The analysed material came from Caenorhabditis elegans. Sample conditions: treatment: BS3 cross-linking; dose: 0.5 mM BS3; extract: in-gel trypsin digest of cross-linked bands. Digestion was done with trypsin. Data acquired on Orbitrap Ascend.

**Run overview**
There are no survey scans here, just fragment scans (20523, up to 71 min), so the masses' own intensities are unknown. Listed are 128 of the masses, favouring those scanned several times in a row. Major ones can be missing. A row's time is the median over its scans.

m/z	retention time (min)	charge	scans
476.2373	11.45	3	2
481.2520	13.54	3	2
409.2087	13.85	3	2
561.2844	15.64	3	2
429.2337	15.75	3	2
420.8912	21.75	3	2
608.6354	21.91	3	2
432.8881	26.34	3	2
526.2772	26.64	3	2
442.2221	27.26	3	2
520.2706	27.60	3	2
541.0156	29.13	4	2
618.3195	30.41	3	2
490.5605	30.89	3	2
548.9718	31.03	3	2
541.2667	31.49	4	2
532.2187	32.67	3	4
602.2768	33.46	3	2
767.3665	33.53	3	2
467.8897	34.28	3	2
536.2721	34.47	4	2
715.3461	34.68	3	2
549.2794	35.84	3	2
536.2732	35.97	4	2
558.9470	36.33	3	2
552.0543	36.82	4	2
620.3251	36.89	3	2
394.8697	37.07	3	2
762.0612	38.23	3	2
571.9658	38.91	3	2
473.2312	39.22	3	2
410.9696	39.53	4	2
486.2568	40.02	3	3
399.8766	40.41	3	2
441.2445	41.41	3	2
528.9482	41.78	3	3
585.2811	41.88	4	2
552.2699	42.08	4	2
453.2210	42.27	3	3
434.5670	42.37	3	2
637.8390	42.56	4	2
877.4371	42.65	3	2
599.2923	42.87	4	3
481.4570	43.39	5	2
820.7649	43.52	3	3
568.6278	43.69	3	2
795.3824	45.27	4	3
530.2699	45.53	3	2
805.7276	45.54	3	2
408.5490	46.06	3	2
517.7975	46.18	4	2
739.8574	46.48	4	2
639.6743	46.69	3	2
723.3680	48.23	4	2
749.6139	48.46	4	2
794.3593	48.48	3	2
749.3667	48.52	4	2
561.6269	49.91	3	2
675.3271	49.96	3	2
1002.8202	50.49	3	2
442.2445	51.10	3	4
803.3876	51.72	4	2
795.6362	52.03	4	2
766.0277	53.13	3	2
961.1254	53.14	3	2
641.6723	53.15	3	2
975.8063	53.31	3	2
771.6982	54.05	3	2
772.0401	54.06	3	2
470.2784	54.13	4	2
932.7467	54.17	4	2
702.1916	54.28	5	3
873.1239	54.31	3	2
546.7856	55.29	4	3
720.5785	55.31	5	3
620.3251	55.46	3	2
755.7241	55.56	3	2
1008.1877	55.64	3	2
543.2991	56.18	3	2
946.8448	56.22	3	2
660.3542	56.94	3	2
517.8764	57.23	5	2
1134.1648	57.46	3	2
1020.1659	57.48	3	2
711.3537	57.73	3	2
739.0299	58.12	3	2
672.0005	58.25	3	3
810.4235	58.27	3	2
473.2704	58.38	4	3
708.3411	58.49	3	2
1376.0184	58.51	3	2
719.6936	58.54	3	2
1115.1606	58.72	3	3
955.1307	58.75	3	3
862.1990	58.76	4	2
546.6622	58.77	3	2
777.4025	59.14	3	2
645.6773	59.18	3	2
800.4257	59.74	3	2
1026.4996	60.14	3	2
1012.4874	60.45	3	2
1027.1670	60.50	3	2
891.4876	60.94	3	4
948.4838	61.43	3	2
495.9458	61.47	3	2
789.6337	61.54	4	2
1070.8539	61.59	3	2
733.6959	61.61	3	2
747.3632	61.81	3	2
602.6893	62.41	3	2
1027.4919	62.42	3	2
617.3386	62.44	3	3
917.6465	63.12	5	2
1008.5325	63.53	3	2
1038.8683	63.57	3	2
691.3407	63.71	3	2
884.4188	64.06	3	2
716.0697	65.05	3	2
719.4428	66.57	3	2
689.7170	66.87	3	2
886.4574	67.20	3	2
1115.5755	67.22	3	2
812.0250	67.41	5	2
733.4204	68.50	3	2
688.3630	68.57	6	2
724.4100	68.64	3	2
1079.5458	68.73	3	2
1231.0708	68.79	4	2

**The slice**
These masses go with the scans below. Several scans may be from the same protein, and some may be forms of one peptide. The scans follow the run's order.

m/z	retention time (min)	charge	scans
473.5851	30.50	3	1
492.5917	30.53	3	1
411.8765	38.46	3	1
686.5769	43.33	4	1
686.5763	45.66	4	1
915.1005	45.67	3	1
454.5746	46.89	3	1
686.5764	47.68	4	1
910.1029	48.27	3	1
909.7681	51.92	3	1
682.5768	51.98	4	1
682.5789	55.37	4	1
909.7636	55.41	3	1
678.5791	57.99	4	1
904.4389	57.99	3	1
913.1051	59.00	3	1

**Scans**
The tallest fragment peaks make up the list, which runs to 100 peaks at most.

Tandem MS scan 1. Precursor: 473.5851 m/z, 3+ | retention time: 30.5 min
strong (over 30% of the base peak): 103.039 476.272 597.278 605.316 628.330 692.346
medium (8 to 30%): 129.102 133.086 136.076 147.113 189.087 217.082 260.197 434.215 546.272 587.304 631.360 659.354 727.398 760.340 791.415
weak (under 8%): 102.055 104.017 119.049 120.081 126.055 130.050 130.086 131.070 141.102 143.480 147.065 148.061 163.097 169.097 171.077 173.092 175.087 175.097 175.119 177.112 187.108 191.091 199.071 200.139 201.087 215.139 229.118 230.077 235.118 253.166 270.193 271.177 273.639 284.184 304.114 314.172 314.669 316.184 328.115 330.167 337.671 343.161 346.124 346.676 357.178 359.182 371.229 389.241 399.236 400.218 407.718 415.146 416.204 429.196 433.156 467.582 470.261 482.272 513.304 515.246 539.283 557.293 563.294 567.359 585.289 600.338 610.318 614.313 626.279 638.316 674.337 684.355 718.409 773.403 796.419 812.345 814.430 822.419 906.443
Candidates, best first:
1. AKAELDVSESELK, 99%
Protein: Chromosome condensation protein dpy-27 (dpy-27, P48996)
Ion assignments: 102.06 is Imm-E, 129.10 is y1-H2O+, 130.09 is y1-NH3+, 147.11 is y1+, 169.10 is int VS-H2O, 173.09 is int AE-CO, 187.11 is int VS, 189.09 is int SE-CO, 199.07 is int SE-H2O, 200.14 is b2+, 201.09 is int AE, 217.08 is int SE, 229.12 is int LD, 253.17 is b3-H2O+, 260.20 is y2+, 271.18 is b3+, 304.11 is int SES, 314.17 is int AEL, 314.67 is b6++, 328.12 is int ESE-H2O, 330.17 is int SEL, 337.67 is y6-H2O++, 346.12 is int ESE, 346.68 is y6++, 371.23 is y3-H2O+, 389.24 is y3+, 400.22 is b4+, 407.72 is b8++, 429.20 is int AELD, 433.16 is int SESE, 467.58 is precursor-H2O+++, 476.27 is y4+, 513.30 is b5+, 587.30 is y5-H2O+, 600.34 is a6+, 605.32 is y5+, 628.33 is b6+, 674.34 is y6-H2O+, 692.35 is y6+, 727.40 is b7+, 773.40 is y7-H2O+, 791.42 is y7+, 796.42 is b8-H2O+, 814.43 is b8+, 906.44 is y8+

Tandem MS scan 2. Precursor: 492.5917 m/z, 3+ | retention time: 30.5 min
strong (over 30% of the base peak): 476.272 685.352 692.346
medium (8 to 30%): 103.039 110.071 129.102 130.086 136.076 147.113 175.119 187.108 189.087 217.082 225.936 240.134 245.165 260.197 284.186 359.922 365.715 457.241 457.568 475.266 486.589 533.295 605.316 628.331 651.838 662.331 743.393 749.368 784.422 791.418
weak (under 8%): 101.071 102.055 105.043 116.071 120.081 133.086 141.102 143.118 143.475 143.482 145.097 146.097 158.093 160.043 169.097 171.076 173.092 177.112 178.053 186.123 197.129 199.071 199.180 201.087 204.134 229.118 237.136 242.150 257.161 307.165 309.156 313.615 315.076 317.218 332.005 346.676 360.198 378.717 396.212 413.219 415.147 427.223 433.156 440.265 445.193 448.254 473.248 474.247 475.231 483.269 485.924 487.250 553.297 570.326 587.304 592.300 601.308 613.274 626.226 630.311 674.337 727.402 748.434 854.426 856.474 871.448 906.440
Candidates, best first:
1. AK[Carbamidomethyl]AELDVSESELK, 40%
2. [Carbamidomethyl]-AKAELDVSESELK, 35%
3. none of these, 25%
Positional isomers that this scan does not fully resolve.
Protein: Chromosome condensation protein dpy-27 (dpy-27, P48996), if the peptide is right
Ion assignments, assuming the first: 102.06 is Imm-E, 120.08 is b2-H2O++, 129.10 is y1-H2O+, 130.09 is y1-NH3+, 147.11 is y1+, 169.10 is int VS-H2O, 173.09 is int AE-CO, 187.11 is int VS, 189.09 is int SE-CO, 199.07 is int SE-H2O, 201.09 is int AE, 217.08 is int SE, 229.12 is int LD, 240.13 is b2-NH3+, 257.16 is b2+, 260.20 is y2+, 346.68 is y6++, 396.21 is y7++, 427.22 is b8-H2O++, 433.16 is int SESE, 457.24 is b4+, 476.27 is y4+, 486.59 is precursor-H2O+++, 553.30 is b5-NH3+, 570.33 is b5+, 587.30 is y5-H2O+, 601.31 is y11-H2O++, 605.32 is y5+, 674.34 is y6-H2O+, 685.35 is b6+, 692.35 is y6+, 784.42 is b7+, 791.42 is y7+, 854.43 is b8-NH3+, 871.45 is b8+, 906.44 is y8+

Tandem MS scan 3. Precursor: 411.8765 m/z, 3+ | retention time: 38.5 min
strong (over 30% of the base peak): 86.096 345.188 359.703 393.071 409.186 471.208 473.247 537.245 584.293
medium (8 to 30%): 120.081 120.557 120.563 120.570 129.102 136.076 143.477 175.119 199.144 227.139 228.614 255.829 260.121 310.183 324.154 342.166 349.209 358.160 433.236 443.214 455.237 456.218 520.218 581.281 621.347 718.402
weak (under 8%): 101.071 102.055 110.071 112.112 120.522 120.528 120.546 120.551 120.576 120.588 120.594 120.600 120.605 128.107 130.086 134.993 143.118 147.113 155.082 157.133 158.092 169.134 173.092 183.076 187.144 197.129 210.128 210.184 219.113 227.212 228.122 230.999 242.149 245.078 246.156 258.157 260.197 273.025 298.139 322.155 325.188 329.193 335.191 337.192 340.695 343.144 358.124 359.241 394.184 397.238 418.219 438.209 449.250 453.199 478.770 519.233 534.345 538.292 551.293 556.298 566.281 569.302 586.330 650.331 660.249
Candidates, best first:
1. [Delta:H(2)C(2)]-LSDELLQSM[Oxidation]R, 85%
2. none of these, 15%
Protein: Chromosome condensation protein dpy-27 (dpy-27, P48996)
Ion assignments: 86.10 is Imm-L/I, 101.07 is Imm-Q, 102.06 is Imm-E, 112.11 is a1+, 158.09 is y1-NH3+, 175.12 is y1+, 199.14 is a2+, 227.14 is b2+, 258.16 is y2-CH4SO+, 260.12 is y4-H2O++, 322.16 is y2+, 324.15 is b3-H2O+, 342.17 is b3+, 345.19 is y3-CH4SO+, 358.16 is int DEL, 409.19 is y3+, 443.21 is a4+, 453.20 is b4-H2O+, 471.21 is b4+, 473.25 is y4-CH4SO+, 519.23 is y4-H2O+, 520.22 is y4-NH3+, 537.25 is y4+, 556.30 is a5+, 566.28 is b5-H2O+, 584.29 is b5+, 586.33 is y5-CH4SO+, 650.33 is y5+

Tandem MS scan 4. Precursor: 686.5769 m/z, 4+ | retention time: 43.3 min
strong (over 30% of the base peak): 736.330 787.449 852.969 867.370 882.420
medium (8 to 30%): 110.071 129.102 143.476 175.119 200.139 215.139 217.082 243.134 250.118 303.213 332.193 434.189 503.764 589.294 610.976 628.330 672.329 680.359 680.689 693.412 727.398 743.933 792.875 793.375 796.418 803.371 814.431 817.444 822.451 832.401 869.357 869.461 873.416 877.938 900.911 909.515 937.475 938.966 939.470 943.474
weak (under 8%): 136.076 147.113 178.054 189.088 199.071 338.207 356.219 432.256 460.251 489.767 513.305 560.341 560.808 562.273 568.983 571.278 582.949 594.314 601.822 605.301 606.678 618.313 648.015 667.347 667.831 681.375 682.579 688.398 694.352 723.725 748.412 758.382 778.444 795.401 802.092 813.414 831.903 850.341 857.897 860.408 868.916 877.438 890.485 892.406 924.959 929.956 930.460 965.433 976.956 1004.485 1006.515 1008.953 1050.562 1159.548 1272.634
Relative to scan 1, this peptide measures about 1324.55 Da heavier. Shared peaks include scan 1's b2+, b5+, b6+, b7+, b8+ and y1+. Shifted by that mass, divided by the ion's charge: that scan's y6++ to 1008.95 (y17++ here).
Candidates, best first:
1. AKAELDVSESELKDM[Oxidation]TIMM[Oxidation]EQGQK, 95%
Protein: Chromosome condensation protein dpy-27 (dpy-27, P48996)
Ion assignments: 129.10 is y1-H2O+, 147.11 is y1+, 200.14 is b2+, 332.19 is y3+, 434.19 is y7++, 460.25 is y4+, 513.31 is b5+, 571.28 is y5-H2O+, 589.29 is y5+, 628.33 is b6+, 672.33 is y6-CH4SO+, 727.40 is b7+, 736.33 is y6+, 758.38 is b14++, 792.88 is y13++, 793.38 is y13++ 13C, 796.42 is b8-H2O+, 803.37 is y7-CH4SO+, 814.43 is b8+, 831.90 is b15++, 832.40 is b15++ 13C, 850.34 is y7-NH3+, 867.37 is y7+, 868.92 is y15-CH4SO++, 873.42 is b16-H2O++, 882.42 is b16++, 892.41 is y15-NH3++, 900.91 is y15++, 929.96 is b17-H2O++, 930.46 is b17-NH3++, 938.97 is b17++, 939.47 is b17++ 13C, 943.47 is b9+, 965.43 is y16++, 976.96 is y17-CH4SO++, 1004.49 is b18++, 1008.95 is y17++, 1159.55 is b11+, 1272.63 is b12+

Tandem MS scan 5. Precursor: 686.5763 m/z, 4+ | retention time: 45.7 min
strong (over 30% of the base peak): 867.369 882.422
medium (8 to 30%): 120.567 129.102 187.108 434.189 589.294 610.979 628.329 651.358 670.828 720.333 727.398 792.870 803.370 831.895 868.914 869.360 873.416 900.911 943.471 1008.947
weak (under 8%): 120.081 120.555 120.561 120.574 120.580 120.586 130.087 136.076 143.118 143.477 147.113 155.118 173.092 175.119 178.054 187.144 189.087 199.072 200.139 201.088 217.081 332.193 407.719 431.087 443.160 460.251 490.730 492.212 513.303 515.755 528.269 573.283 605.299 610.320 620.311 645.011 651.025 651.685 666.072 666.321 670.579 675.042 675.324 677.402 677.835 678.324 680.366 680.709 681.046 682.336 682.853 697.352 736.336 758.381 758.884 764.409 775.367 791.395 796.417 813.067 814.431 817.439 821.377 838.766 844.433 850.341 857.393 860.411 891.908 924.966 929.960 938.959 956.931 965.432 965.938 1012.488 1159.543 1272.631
The same precursor as scan 4, but 2 min later. A modification may sit on another residue here, which would move the fragments between the two sites. Recurring here: that scan's y4+, y5+, y7+, y7++, y13++, y15++, y16++ and y17++.
Candidates, best first:
1. AKAELDVSESELKDM[Oxidation]TIM[Oxidation]MEQGQK, 95%
Protein: Chromosome condensation protein dpy-27 (dpy-27, P48996)
Ion assignments: 129.10 is y1-H2O+, 130.09 is y1-NH3+, 147.11 is y1+, 173.09 is int AE-CO, 187.11 is int VS, 189.09 is int SE-CO, 199.07 is int SE-H2O, 200.14 is b2+, 201.09 is int AE, 217.08 is int SE, 332.19 is y3+, 407.72 is b8++, 434.19 is y7++, 460.25 is y4+, 490.73 is y8++, 492.21 is int KDM[Oxidation]T, 513.30 is b5+, 515.76 is b10++, 589.29 is y5+, 610.32 is b6-H2O+, 628.33 is b6+, 670.58 is precursor-CH4SO++++, 670.83 is precursor-CH4SO++++ 13C, 675.32 is b18+++, 720.33 is y6+, 727.40 is b7+, 736.34 is y12++, 758.38 is b14++, 758.88 is b14++ 13C, 792.87 is y13++, 796.42 is b8-H2O+, 803.37 is y7-CH4SO+, 814.43 is b8+, 831.90 is b15++, 850.34 is y7-NH3+, 857.39 is y14++, 867.37 is y7+, 868.91 is y15-CH4SO++, 873.42 is b16-H2O++, 882.42 is b16++, 891.91 is y15-H2O++, 900.91 is y15++, 929.96 is b17-H2O++, 938.96 is b17++, 943.47 is b9+, 965.43 is y16++, 965.94 is y16++ 13C, 1008.95 is y17++, 1012.49 is b18++, 1159.54 is b11+, 1272.63 is b12+

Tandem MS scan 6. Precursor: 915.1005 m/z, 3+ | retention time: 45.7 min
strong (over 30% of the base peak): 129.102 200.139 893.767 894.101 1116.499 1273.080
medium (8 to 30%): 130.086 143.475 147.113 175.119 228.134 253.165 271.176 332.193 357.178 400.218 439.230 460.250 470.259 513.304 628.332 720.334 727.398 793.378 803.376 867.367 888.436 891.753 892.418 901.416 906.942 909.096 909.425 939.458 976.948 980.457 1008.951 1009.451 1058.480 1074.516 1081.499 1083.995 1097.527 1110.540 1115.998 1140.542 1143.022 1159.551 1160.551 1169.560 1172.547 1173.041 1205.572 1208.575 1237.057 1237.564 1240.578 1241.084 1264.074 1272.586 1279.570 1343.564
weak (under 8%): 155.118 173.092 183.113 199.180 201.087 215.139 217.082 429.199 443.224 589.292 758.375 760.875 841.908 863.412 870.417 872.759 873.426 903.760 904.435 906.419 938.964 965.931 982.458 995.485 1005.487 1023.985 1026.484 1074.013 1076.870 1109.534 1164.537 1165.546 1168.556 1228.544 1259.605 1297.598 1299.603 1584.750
The same neutral mass as scan 4, at another charge, but 2 min later. A modification may sit on another residue here, which would move the fragments between the two sites. The peaks in common include scan 4's b14++, b17++, y1+, y3+, y4+, y5+, y7+ and y17++.
Candidates, best first:
1. AKAELDVSESELKDM[Oxidation]TIM[Oxidation]MEQGQK, 95%
Protein: Chromosome condensation protein dpy-27 (dpy-27, P48996)
Ion assignments: 129.10 is y1-H2O+, 130.09 is y1-NH3+, 147.11 is y1+, 183.11 is b2-NH3+, 200.14 is b2+, 253.17 is b3-H2O+, 271.18 is b3+, 332.19 is y3+, 400.22 is b4+, 429.20 is int AELD, 443.22 is y4-NH3+, 460.25 is y4+, 513.30 is b5+, 589.29 is y5+, 628.33 is b6+, 720.33 is y6+, 727.40 is b7+, 758.38 is b14++, 803.38 is y7-CH4SO+, 867.37 is y7+, 873.43 is b16-H2O++, 893.77 is precursor-CH4SO+++, 894.10 is precursor-CH4SO+++ 13C, 909.10 is precursor-H2O+++, 909.43 is precursor-NH3+++, 938.96 is b17++, 939.46 is b17++ 13C, 976.95 is y17-CH4SO++, 980.46 is y8+, 1008.95 is y17++, 1009.45 is y17++ 13C, 1026.48 is y18-CH4SO++, 1058.48 is y18++, 1081.50 is y9+, 1084.00 is y19-CH4SO++, 1116.00 is y19++, 1116.50 is y19++ 13C, 1140.54 is y20-CH4SO++, 1159.55 is b11+, 1160.55 is b11+ 13C, 1164.54 is y10-CH4SO+, 1165.55 is y10-CH4SO+ 13C, 1172.55 is y20++, 1173.04 is y20++ 13C, 1228.54 is y10+, 1237.06 is y21++, 1237.56 is y21++ 13C, 1240.58 is y22-CH4SO++, 1241.08 is y22-CH4SO++ 13C, 1264.07 is y22-NH3++, 1272.59 is y22++, 1273.08 is y22++ 13C, 1279.57 is y11-CH4SO+, 1343.56 is y11+, 1584.75 is y13+

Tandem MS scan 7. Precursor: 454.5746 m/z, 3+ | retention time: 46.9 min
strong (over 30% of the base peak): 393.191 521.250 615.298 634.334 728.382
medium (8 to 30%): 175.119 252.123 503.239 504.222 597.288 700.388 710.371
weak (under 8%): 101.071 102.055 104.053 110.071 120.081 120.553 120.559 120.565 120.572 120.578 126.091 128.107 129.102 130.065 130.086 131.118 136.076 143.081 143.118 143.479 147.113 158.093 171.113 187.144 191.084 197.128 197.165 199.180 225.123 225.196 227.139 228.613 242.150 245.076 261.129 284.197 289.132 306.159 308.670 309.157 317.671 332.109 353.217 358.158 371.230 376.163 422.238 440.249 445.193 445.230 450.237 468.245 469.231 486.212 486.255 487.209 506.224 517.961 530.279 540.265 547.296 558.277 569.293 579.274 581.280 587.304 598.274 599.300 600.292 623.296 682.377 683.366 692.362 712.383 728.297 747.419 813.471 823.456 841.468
Candidates, best first:
1. [Acetyl]-KLSDELLQSMR, 90%
Protein: Chromosome condensation protein dpy-27 (dpy-27, P48996)
Ion assignments: 101.07 is Imm-Q, 102.06 is Imm-E, 104.05 is Imm-M, 143.12 is a1+, 158.09 is y1-NH3+, 171.11 is b1+, 175.12 is y1+, 242.15 is int LQ, 245.08 is int DE, 252.12 is y4-H2O++, 261.13 is y4++, 284.20 is b2+, 289.13 is y2-NH3+, 306.16 is y2+, 309.16 is y5-NH3++, 317.67 is y5++, 332.11 is int SDE, 353.22 is b3-H2O+, 358.16 is int DEL, 371.23 is b3+, 376.16 is y3-NH3+, 393.19 is y3+, 445.19 is int LSDE, 468.25 is b4-H2O+, 469.23 is b4-NH3+, 486.26 is b4+, 503.24 is y4-H2O+, 504.22 is y4-NH3+, 521.25 is y4+, 587.30 is y10-H2O++, 597.29 is b5-H2O+, 598.27 is b5-NH3+, 615.30 is b5+, 634.33 is y5+, 700.39 is a6+, 710.37 is b6-H2O+, 728.38 is b6+, 747.42 is y6+, 813.47 is a7+, 823.46 is b7-H2O+, 841.47 is b7+

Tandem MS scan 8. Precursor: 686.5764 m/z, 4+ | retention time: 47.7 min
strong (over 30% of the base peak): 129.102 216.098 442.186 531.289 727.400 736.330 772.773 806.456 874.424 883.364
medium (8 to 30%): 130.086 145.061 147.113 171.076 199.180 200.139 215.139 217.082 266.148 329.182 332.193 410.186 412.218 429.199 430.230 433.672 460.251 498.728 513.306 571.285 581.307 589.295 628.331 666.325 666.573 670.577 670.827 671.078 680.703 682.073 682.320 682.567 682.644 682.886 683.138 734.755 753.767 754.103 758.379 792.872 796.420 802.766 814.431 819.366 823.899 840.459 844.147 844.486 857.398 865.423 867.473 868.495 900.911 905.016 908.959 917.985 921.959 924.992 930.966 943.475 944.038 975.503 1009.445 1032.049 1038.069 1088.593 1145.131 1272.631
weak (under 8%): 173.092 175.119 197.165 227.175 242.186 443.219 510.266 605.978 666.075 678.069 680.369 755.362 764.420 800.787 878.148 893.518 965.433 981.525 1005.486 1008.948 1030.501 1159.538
The same precursor as scan 5, but 2 min later. A modification may sit on another residue here, which would move the fragments between the two sites. Recurring here: scan 5's y3+, y4+, y5+, y13++, y14++, y15++, y16++ and y17++.
Candidates, best first:
1. AKAELDVSESELKDMTIM[Oxidation]M[Oxidation]EQGQK, 99%
Protein: Chromosome condensation protein dpy-27 (dpy-27, P48996)
Ion assignments: 129.10 is y1-H2O+, 130.09 is y1-NH3+, 147.11 is y1+, 200.14 is b2+, 329.18 is int KAE, 332.19 is y3+, 410.19 is y7-CH4SO++, 429.20 is int AELD, 433.67 is y7-NH3++, 442.19 is y7++, 460.25 is y4+, 498.73 is y8++, 513.31 is b5+, 571.29 is y5-H2O+, 589.30 is y5+, 628.33 is b6+, 670.58 is precursor-CH4SO++++, 670.83 is precursor-CH4SO++++ 13C, 671.08 is precursor-CH4SO++++ 13C2, 682.07 is precursor-H2O++++, 682.32 is precursor-NH3++++, 682.57 is precursor-NH3++++ 13C, 727.40 is b7+, 736.33 is y6+, 758.38 is b14++, 792.87 is y13++, 796.42 is b8-H2O+, 814.43 is b8+, 819.37 is y7-CH4SO+, 823.90 is b15++, 857.40 is y14++, 865.42 is b16-H2O++, 874.42 is b16++, 883.36 is y7+, 900.91 is y15++, 921.96 is b17-H2O++, 930.97 is b17++, 943.48 is b9+, 965.43 is y16++, 1008.95 is y17++, 1009.45 is y17++ 13C, 1030.50 is b10+, 1159.54 is b11+, 1272.63 is b12+

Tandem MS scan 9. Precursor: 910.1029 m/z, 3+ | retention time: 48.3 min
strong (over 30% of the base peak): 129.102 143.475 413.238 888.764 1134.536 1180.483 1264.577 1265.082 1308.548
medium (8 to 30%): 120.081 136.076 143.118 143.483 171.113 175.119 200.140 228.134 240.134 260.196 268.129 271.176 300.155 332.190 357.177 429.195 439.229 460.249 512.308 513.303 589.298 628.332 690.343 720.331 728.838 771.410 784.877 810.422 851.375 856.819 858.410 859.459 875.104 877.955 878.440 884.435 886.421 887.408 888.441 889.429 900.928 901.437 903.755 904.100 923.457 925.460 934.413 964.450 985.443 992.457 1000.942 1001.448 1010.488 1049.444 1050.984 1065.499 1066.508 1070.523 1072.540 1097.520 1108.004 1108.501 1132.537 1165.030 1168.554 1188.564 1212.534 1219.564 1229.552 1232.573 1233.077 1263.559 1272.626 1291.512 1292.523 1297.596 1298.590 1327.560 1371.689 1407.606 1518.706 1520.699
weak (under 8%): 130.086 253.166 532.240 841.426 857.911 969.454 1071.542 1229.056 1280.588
Candidates, best first:
1. AKAELDVSESELKDM[Oxidation]TIMMEQGQK at M+1, 99%
Protein: Chromosome condensation protein dpy-27 (dpy-27, P48996)
Ion assignments: 129.10 is y1-H2O+, 130.09 is y1-NH3+, 200.14 is b2+, 253.17 is b3-H2O+, 271.18 is b3+, 332.19 is y3+, 429.20 is int AELD, 460.25 is y4+, 513.30 is b5+, 589.30 is y5+, 628.33 is b6+, 720.33 is y6+, 784.88 is y13++, 851.38 is y7+, 903.76 is precursor-H2O+++, 904.10 is precursor-NH3+++, 925.46 is b9-H2O+, 964.45 is y8+, 992.46 is y17-NH3++, 1000.94 is y17++, 1001.45 is y17++ 13C, 1065.50 is y9+, 1066.51 is y9+ 13C, 1108.00 is y19++, 1108.50 is y19++ 13C, 1134.54 is b20++, 1212.53 is y10+, 1229.06 is y21++, 1229.55 is y21++ 13C, 1232.57 is y22-CH4SO++, 1233.08 is y22-CH4SO++ 13C, 1263.56 is y11-CH4SO+, 1264.58 is y22++, 1265.08 is y22++ 13C, 1272.63 is b12+, 1327.56 is y11+

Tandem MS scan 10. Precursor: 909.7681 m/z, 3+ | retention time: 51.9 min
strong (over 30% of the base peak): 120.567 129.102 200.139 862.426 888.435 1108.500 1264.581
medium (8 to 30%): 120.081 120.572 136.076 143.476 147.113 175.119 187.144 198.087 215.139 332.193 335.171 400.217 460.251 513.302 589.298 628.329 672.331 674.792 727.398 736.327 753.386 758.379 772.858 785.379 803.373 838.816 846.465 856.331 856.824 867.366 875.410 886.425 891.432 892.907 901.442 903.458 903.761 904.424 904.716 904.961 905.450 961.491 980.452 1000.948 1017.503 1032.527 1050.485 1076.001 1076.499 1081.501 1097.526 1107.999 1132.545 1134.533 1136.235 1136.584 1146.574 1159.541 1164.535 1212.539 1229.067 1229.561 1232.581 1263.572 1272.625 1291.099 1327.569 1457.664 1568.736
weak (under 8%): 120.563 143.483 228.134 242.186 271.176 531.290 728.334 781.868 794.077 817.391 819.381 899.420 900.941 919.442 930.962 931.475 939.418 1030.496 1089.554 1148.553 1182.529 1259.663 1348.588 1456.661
Relative to scan 5, this peptide measures about 15.99 Da lighter. Recurring here: scan 5's b11+, b12+, b14++, y1+, y3+, y4+, y5+ and y7+. Moved by the same mass, divided by the ion's charge: that scan's b17++ to 930.96, y12++ to 728.33, y15++ to 892.91, y17++ to 1000.95.
Candidates, best first:
1. AKAELDVSESELKDMTIMM[Oxidation]EQGQK, 95%
Protein: Chromosome condensation protein dpy-27 (dpy-27, P48996)
Ion assignments: 129.10 is y1-H2O+, 147.11 is y1+, 200.14 is b2+, 271.18 is b3+, 332.19 is y3+, 400.22 is b4+, 460.25 is y4+, 513.30 is b5+, 589.30 is y5+, 628.33 is b6+, 672.33 is y6-CH4SO+, 727.40 is b7+, 728.33 is y12++, 736.33 is y6+, 758.38 is b14++, 803.37 is y7-CH4SO+, 867.37 is y7+, 888.44 is precursor-CH4SO+++, 892.91 is y15++, 903.76 is precursor-H2O+++, 930.96 is b17++, 980.45 is y8+, 1000.95 is y17++, 1017.50 is y9-CH4SO+, 1030.50 is b10+, 1050.49 is y18++, 1076.00 is y19-CH4SO++, 1076.50 is y19-CH4SO++ 13C, 1081.50 is y9+, 1108.00 is y19++, 1108.50 is y19++ 13C, 1132.55 is y20-CH4SO++, 1134.53 is b20++, 1159.54 is b11+, 1164.54 is y20++, 1212.54 is y10+, 1229.07 is y21++, 1229.56 is y21++ 13C, 1232.58 is y22-CH4SO++, 1263.57 is y11-CH4SO+, 1264.58 is y22++, 1272.63 is b12+, 1291.10 is b23++, 1327.57 is y11+, 1568.74 is y13+

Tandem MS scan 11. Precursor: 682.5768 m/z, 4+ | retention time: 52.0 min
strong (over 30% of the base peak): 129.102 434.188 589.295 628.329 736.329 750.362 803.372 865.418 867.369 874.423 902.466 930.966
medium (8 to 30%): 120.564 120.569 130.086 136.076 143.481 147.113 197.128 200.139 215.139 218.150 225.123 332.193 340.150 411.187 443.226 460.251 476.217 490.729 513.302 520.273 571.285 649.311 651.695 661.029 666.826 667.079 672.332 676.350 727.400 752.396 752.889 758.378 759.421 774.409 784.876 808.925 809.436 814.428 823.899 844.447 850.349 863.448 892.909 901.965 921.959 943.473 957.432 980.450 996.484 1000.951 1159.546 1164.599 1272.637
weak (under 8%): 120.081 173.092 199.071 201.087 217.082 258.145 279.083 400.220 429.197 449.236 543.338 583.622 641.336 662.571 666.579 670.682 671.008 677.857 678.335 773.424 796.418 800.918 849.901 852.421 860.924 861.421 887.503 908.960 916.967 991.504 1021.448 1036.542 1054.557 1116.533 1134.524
Same neutral mass as scan 10, in a different charge state and at about the same time. The peaks in common include that scan's y3+, y4+, y5+, y6+, y7+, y8+, y15++ and y17++.
Candidates, best first:
1. AKAELDVSESELKDMTIMM[Oxidation]EQGQK, 98%
Protein: Chromosome condensation protein dpy-27 (dpy-27, P48996)
Ion assignments: 129.10 is y1-H2O+, 130.09 is y1-NH3+, 147.11 is y1+, 173.09 is int AE-CO, 197.13 is int TI-H2O, 199.07 is int SE-H2O, 200.14 is b2+, 201.09 is int AE, 215.14 is int TI, 217.08 is int SE, 258.15 is y2-NH3+, 279.08 is int MM[Oxidation], 332.19 is y3+, 400.22 is b4+, 429.20 is int AELD, 434.19 is y7++, 443.23 is y4-NH3+, 460.25 is y4+, 476.22 is int KDMT, 490.73 is y8++, 513.30 is b5+, 571.29 is y5-H2O+, 589.30 is y5+, 628.33 is b6+, 666.58 is precursor-CH4SO++++, 666.83 is precursor-CH4SO++++ 13C, 667.08 is precursor-CH4SO++++ 13C2, 672.33 is y6-CH4SO+, 727.40 is b7+, 736.33 is y6+, 758.38 is b14++, 784.88 is y13++, 796.42 is b8-H2O+, 803.37 is y7-CH4SO+, 814.43 is b8+, 823.90 is b15++, 850.35 is y7-NH3+, 865.42 is b16-H2O++, 867.37 is y7+, 874.42 is b16++, 892.91 is y15++, 921.96 is b17-H2O++, 930.97 is b17++, 943.47 is b9+, 957.43 is y16++, 980.45 is y8+, 996.48 is b18++, 1000.95 is y17++, 1134.52 is b20++, 1159.55 is b11+, 1272.64 is b12+

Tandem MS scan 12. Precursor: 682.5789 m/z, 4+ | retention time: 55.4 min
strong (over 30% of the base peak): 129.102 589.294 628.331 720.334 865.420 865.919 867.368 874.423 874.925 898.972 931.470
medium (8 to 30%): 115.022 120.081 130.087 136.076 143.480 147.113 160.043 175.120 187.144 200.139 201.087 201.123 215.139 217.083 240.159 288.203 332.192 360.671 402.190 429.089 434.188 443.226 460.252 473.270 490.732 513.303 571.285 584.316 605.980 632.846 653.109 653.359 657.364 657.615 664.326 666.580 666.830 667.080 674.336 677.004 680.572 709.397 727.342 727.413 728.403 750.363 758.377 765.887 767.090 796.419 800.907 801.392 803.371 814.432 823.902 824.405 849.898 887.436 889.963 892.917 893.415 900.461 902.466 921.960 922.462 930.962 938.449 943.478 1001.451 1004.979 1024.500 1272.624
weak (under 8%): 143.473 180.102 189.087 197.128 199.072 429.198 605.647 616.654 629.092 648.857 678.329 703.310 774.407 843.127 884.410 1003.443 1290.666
Same neutral mass as scan 10, in a different charge state, but 3 min later. A modification may sit on another residue here, which would move the fragments between the two sites. The peaks in common include scan 10's b14++, b17++, y1+, y3+, y4+, y5+, y7+ and y15++.
Candidates, best first:
1. AKAELDVSESELKDMTIM[Oxidation]MEQGQK, 99%
Protein: Chromosome condensation protein dpy-27 (dpy-27, P48996)
Ion assignments: 129.10 is y1-H2O+, 130.09 is y1-NH3+, 147.11 is y1+, 187.14 is int TI-CO, 189.09 is int SE-CO, 197.13 is int TI-H2O, 199.07 is int SE-H2O, 200.14 is b2+, 201.09 is int AE, 215.14 is int TI, 217.08 is int SE, 332.19 is y3+, 360.67 is y6++, 402.19 is y7-CH4SO++, 429.20 is int AELD, 434.19 is y7++, 443.23 is y4-NH3+, 460.25 is y4+, 490.73 is y8++, 513.30 is b5+, 571.29 is y5-H2O+, 589.29 is y5+, 628.33 is b6+, 666.58 is precursor-CH4SO++++, 666.83 is precursor-CH4SO++++ 13C, 667.08 is precursor-CH4SO++++ 13C2, 678.33 is precursor-NH3++++, 703.31 is y6-NH3+, 709.40 is b7-H2O+, 720.33 is y6+, 758.38 is b14++, 796.42 is b8-H2O+, 803.37 is y7-CH4SO+, 814.43 is b8+, 823.90 is b15++, 824.41 is b15++ 13C, 865.42 is b16-H2O++, 865.92 is b16-NH3++, 867.37 is y7+, 874.42 is b16++, 874.93 is b16++ 13C, 884.41 is y15-NH3++, 892.92 is y15++, 893.42 is y15++ 13C, 921.96 is b17-H2O++, 922.46 is b17-NH3++, 930.96 is b17++, 931.47 is b17++ 13C, 943.48 is b9+, 1272.62 is b12+

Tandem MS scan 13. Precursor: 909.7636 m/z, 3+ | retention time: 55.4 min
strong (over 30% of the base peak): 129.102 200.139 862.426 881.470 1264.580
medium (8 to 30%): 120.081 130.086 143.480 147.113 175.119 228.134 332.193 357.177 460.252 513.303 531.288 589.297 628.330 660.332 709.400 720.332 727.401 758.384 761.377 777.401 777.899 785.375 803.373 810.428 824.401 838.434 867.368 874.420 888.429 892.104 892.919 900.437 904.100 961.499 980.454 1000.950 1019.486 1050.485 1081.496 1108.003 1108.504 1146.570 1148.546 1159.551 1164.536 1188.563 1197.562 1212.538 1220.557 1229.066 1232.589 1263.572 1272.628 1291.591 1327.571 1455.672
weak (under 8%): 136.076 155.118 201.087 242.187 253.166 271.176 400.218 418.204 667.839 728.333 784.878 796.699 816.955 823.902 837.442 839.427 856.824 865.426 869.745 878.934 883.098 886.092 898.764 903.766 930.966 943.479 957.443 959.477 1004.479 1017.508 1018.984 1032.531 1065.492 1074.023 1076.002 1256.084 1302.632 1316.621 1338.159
Same neutral mass as scan 11, in a different charge state, but 3 min later. A modification may sit on another residue here, which would move the fragments between the two sites. Shared peaks include that scan's y4+, y5+, y7+, y8+, y13++, y15++, y16++ and y17++.
Candidates, best first:
1. AKAELDVSESELKDMTIM[Oxidation]MEQGQK, 98%
Protein: Chromosome condensation protein dpy-27 (dpy-27, P48996)
Ion assignments: 129.10 is y1-H2O+, 130.09 is y1-NH3+, 147.11 is y1+, 200.14 is b2+, 201.09 is int AE, 242.19 is int LK, 253.17 is b3-H2O+, 271.18 is b3+, 332.19 is y3+, 400.22 is b4+, 460.25 is y4+, 513.30 is b5+, 589.30 is y5+, 628.33 is b6+, 709.40 is b7-H2O+, 720.33 is y6+, 727.40 is b7+, 728.33 is y12++, 758.38 is b14++, 784.88 is y13++, 785.38 is y13++ 13C, 803.37 is y7-CH4SO+, 823.90 is b15++, 824.40 is b15++ 13C, 865.43 is b16-H2O++, 867.37 is y7+, 874.42 is b16++, 886.09 is y23+++, 888.43 is precursor-CH4SO+++, 892.92 is y15++, 903.77 is precursor-H2O+++, 904.10 is precursor-NH3+++, 930.97 is b17++, 943.48 is b9+, 957.44 is y16++, 980.45 is y8+, 1000.95 is y17++, 1004.48 is b18++, 1017.51 is y9-CH4SO+, 1050.49 is y18++, 1076.00 is y19-CH4SO++, 1081.50 is y9+, 1108.00 is y19++, 1108.50 is y19++ 13C, 1148.55 is y10-CH4SO+, 1159.55 is b11+, 1164.54 is y20++, 1212.54 is y10+, 1220.56 is y21-NH3++, 1229.07 is y21++, 1232.59 is y22-CH4SO++, 1256.08 is y22-NH3++, 1263.57 is y11-CH4SO+, 1264.58 is y22++, 1272.63 is b12+, 1327.57 is y11+, 1455.67 is y12+

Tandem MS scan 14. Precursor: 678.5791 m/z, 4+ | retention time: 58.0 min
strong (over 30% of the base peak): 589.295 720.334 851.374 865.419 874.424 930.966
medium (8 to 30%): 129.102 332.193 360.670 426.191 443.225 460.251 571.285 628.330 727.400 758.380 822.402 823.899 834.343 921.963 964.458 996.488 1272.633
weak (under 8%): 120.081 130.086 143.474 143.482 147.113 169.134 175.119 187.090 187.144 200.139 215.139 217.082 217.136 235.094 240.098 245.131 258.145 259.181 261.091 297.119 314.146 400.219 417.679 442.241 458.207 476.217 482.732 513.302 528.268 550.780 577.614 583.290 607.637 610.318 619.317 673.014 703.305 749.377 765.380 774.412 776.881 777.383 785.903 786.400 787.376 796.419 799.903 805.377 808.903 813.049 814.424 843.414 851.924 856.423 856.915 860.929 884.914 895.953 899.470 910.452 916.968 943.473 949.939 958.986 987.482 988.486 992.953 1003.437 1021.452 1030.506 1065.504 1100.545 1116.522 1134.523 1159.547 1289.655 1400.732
Relative to scan 13, the neutral mass is about 15.98 Da lighter. Recurring here: that scan's b15++, b16++, b17++, y1+, y3+, y4+, y5+ and y6+. Shifted by that mass, divided by the ion's charge: that scan's b18++ to 996.49, y7+ to 851.37, y8+ to 964.46, y9+ to 1065.50, y13++ to 776.88.
Candidates, best first:
1. AKAELDVSESELKDMTIMMEQGQK, 99%
Protein: Chromosome condensation protein dpy-27 (dpy-27, P48996)
Ion assignments: 129.10 is y1-H2O+, 130.09 is y1-NH3+, 147.11 is y1+, 187.14 is int TI-CO, 200.14 is b2+, 215.14 is int TI, 217.08 is int SE, 217.14 is int IM-CO, 245.13 is int IM, 258.15 is y2-NH3+, 261.09 is int ME, 314.15 is int QGQ, 332.19 is y3+, 360.67 is y6++, 400.22 is b4+, 417.68 is y7-NH3++, 426.19 is y7++, 442.24 is y4-H2O+, 443.23 is y4-NH3+, 460.25 is y4+, 476.22 is int KDMT, 482.73 is y8++, 513.30 is b5+, 571.29 is y5-H2O+, 583.29 is b16+++, 589.30 is y5+, 610.32 is b6-H2O+, 628.33 is b6+, 703.31 is y6-NH3+, 720.33 is y6+, 727.40 is b7+, 749.38 is b14-H2O++, 758.38 is b14++, 776.88 is y13++, 777.38 is y13++ 13C, 796.42 is b8-H2O+, 813.05 is b22+++, 814.42 is b8+, 823.90 is b15++, 834.34 is y7-NH3+, 851.37 is y7+, 865.42 is b16-H2O++, 874.42 is b16++, 884.91 is y15++, 921.96 is b17-H2O++, 930.97 is b17++, 943.47 is b9+, 964.46 is y8+, 987.48 is b18-H2O++, 992.95 is y17++, 996.49 is b18++, 1030.51 is b10+, 1065.50 is y9+, 1159.55 is b11+, 1272.63 is b12+, 1400.73 is b13+

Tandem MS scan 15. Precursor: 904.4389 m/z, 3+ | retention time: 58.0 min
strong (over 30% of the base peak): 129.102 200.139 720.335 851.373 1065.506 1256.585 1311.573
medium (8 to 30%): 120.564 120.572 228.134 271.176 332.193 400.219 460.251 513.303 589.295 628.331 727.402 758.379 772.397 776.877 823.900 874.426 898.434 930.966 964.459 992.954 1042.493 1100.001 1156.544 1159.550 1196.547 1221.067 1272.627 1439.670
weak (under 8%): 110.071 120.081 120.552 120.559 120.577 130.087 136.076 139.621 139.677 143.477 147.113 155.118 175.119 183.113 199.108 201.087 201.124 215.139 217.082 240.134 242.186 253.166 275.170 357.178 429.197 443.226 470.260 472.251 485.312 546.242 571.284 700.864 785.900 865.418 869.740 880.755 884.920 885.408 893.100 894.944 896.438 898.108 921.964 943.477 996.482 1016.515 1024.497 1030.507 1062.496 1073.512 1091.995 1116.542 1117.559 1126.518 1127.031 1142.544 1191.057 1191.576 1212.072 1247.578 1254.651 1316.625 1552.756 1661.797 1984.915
The same neutral mass as scan 14, in a different charge state and at about the same time. Shared peaks include that scan's y5+, y6+, y7+, y8+, y9+, y13++, y15++ and y17++.
Candidates, best first:
1. AKAELDVSESELKDMTIMMEQGQK, 99%
Protein: Chromosome condensation protein dpy-27 (dpy-27, P48996)
Ion assignments: 129.10 is y1-H2O+, 130.09 is y1-NH3+, 147.11 is y1+, 183.11 is b2-NH3+, 200.14 is b2+, 201.09 is int AE, 215.14 is int TI, 217.08 is int SE, 242.19 is int LK, 253.17 is b3-H2O+, 271.18 is b3+, 275.17 is y2+, 332.19 is y3+, 400.22 is b4+, 429.20 is int AELD, 443.23 is y4-NH3+, 460.25 is y4+, 485.31 is a5+, 513.30 is b5+, 571.28 is y5-H2O+, 589.30 is y5+, 628.33 is b6+, 700.86 is b13++, 720.34 is y6+, 727.40 is b7+, 758.38 is b14++, 776.88 is y13++, 823.90 is b15++, 851.37 is y7+, 865.42 is b16-H2O++, 874.43 is b16++, 880.76 is y23+++, 884.92 is y15++, 898.43 is precursor-H2O+++, 921.96 is b17-H2O++, 930.97 is b17++, 943.48 is b9+, 964.46 is y8+, 992.95 is y17++, 996.48 is b18++, 1030.51 is b10+, 1042.49 is y18++, 1065.51 is y9+, 1100.00 is y19++, 1126.52 is b20++, 1156.54 is y20++, 1159.55 is b11+, 1196.55 is y10+, 1221.07 is y21++, 1247.58 is y22-H2O++, 1256.59 is y22++, 1272.63 is b12+, 1311.57 is y11+, 1439.67 is y12+, 1552.76 is y13+, 1984.92 is y17+

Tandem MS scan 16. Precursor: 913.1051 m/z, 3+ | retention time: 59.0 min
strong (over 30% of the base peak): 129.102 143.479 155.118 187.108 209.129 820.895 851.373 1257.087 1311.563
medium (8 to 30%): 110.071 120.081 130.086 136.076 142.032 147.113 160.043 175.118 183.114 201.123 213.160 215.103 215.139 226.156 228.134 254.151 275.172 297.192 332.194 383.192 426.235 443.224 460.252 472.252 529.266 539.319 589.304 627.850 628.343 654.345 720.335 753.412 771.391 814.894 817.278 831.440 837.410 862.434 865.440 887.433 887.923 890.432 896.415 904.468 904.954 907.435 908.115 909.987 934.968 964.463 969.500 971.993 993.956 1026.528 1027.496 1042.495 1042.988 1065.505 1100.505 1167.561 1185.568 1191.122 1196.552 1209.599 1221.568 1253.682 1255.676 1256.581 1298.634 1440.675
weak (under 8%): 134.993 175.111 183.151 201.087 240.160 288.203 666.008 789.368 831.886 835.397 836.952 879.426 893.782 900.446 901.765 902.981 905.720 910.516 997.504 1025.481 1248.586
Against scan 15, this peptide measures about 26.00 Da heavier. Shared peaks include scan 15's y6+, y7+, y8+, y9+, y10+, y11+, y18++ and y22++. Moved by the same mass, divided by the ion's charge: that scan's b6+ to 654.35, b7+ to 753.41, b11+ to 1185.57, b12+ to 1298.63, b14++ to 771.39.
Candidates, best first:
1. [Delta:H(2)C(2)]-AKAELDVSESELKDMTIMMEQGQK, 80%
2. none of these, 20%
Protein: Chromosome condensation protein dpy-27 (dpy-27, P48996), if the peptide is right
Ion assignments: 129.10 is y1-H2O+, 130.09 is y1-NH3+, 147.11 is y1+, 209.13 is b2-NH3+, 226.16 is b2+, 275.17 is y2+, 297.19 is b3+, 332.19 is y3+, 426.24 is b4+, 443.22 is y4-NH3+, 460.25 is y4+, 539.32 is b5+, 589.30 is y5+, 654.35 is b6+, 720.34 is y6+, 753.41 is b7+, 771.39 is b14++, 851.37 is y7+, 887.43 is b16++, 907.44 is precursor-NH3+++, 934.97 is b17-H2O++, 964.46 is y8+, 969.50 is b9+, 1042.50 is y18++, 1042.99 is y18++ 13C, 1065.51 is y9+, 1167.56 is b11-H2O+, 1185.57 is b11+, 1196.55 is y10+, 1256.58 is y22++, 1257.09 is y22++ 13C, 1298.63 is b12+, 1311.56 is y11+

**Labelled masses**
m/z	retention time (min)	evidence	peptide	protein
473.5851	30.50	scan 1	AKAELDVSESELK	dpy-27
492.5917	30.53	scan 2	AK[Carbamidomethyl]AELDVSESELK (only a guess)	dpy-27, if the peptide is right
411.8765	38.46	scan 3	[Delta:H(2)C(2)]-LSDELLQSM[Oxidation]R	dpy-27
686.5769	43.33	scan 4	AKAELDVSESELKDM[Oxidation]TIMM[Oxidation]EQGQK	dpy-27
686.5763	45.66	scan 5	AKAELDVSESELKDM[Oxidation]TIM[Oxidation]MEQGQK	dpy-27
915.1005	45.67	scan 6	AKAELDVSESELKDM[Oxidation]TIM[Oxidation]MEQGQK	dpy-27
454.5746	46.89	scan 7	[Acetyl]-KLSDELLQSMR	dpy-27
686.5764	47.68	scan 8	AKAELDVSESELKDMTIM[Oxidation]M[Oxidation]EQGQK	dpy-27
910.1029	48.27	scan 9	AKAELDVSESELKDM[Oxidation]TIMMEQGQK at M+1	dpy-27
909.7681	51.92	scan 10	AKAELDVSESELKDMTIMM[Oxidation]EQGQK	dpy-27
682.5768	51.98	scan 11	AKAELDVSESELKDMTIMM[Oxidation]EQGQK	dpy-27
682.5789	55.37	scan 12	AKAELDVSESELKDMTIM[Oxidation]MEQGQK	dpy-27
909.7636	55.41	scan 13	AKAELDVSESELKDMTIM[Oxidation]MEQGQK	dpy-27
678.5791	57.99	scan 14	AKAELDVSESELKDMTIMMEQGQK	dpy-27
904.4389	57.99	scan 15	AKAELDVSESELKDMTIMMEQGQK	dpy-27
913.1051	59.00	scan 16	[Delta:H(2)C(2)]-AKAELDVSESELKDMTIMMEQGQK (uncertain)	dpy-27, if the peptide is right

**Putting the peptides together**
- Scans 1, 3, 4, 5, 6, 7, 8, 9, 10, 11, 12, 13, 14 and 15: 4 peptides of Chromosome condensation protein dpy-27 (dpy-27, P48996). These scans cover residues 493-527 of its 1469 residues. Scans 2 and 16 may belong here too.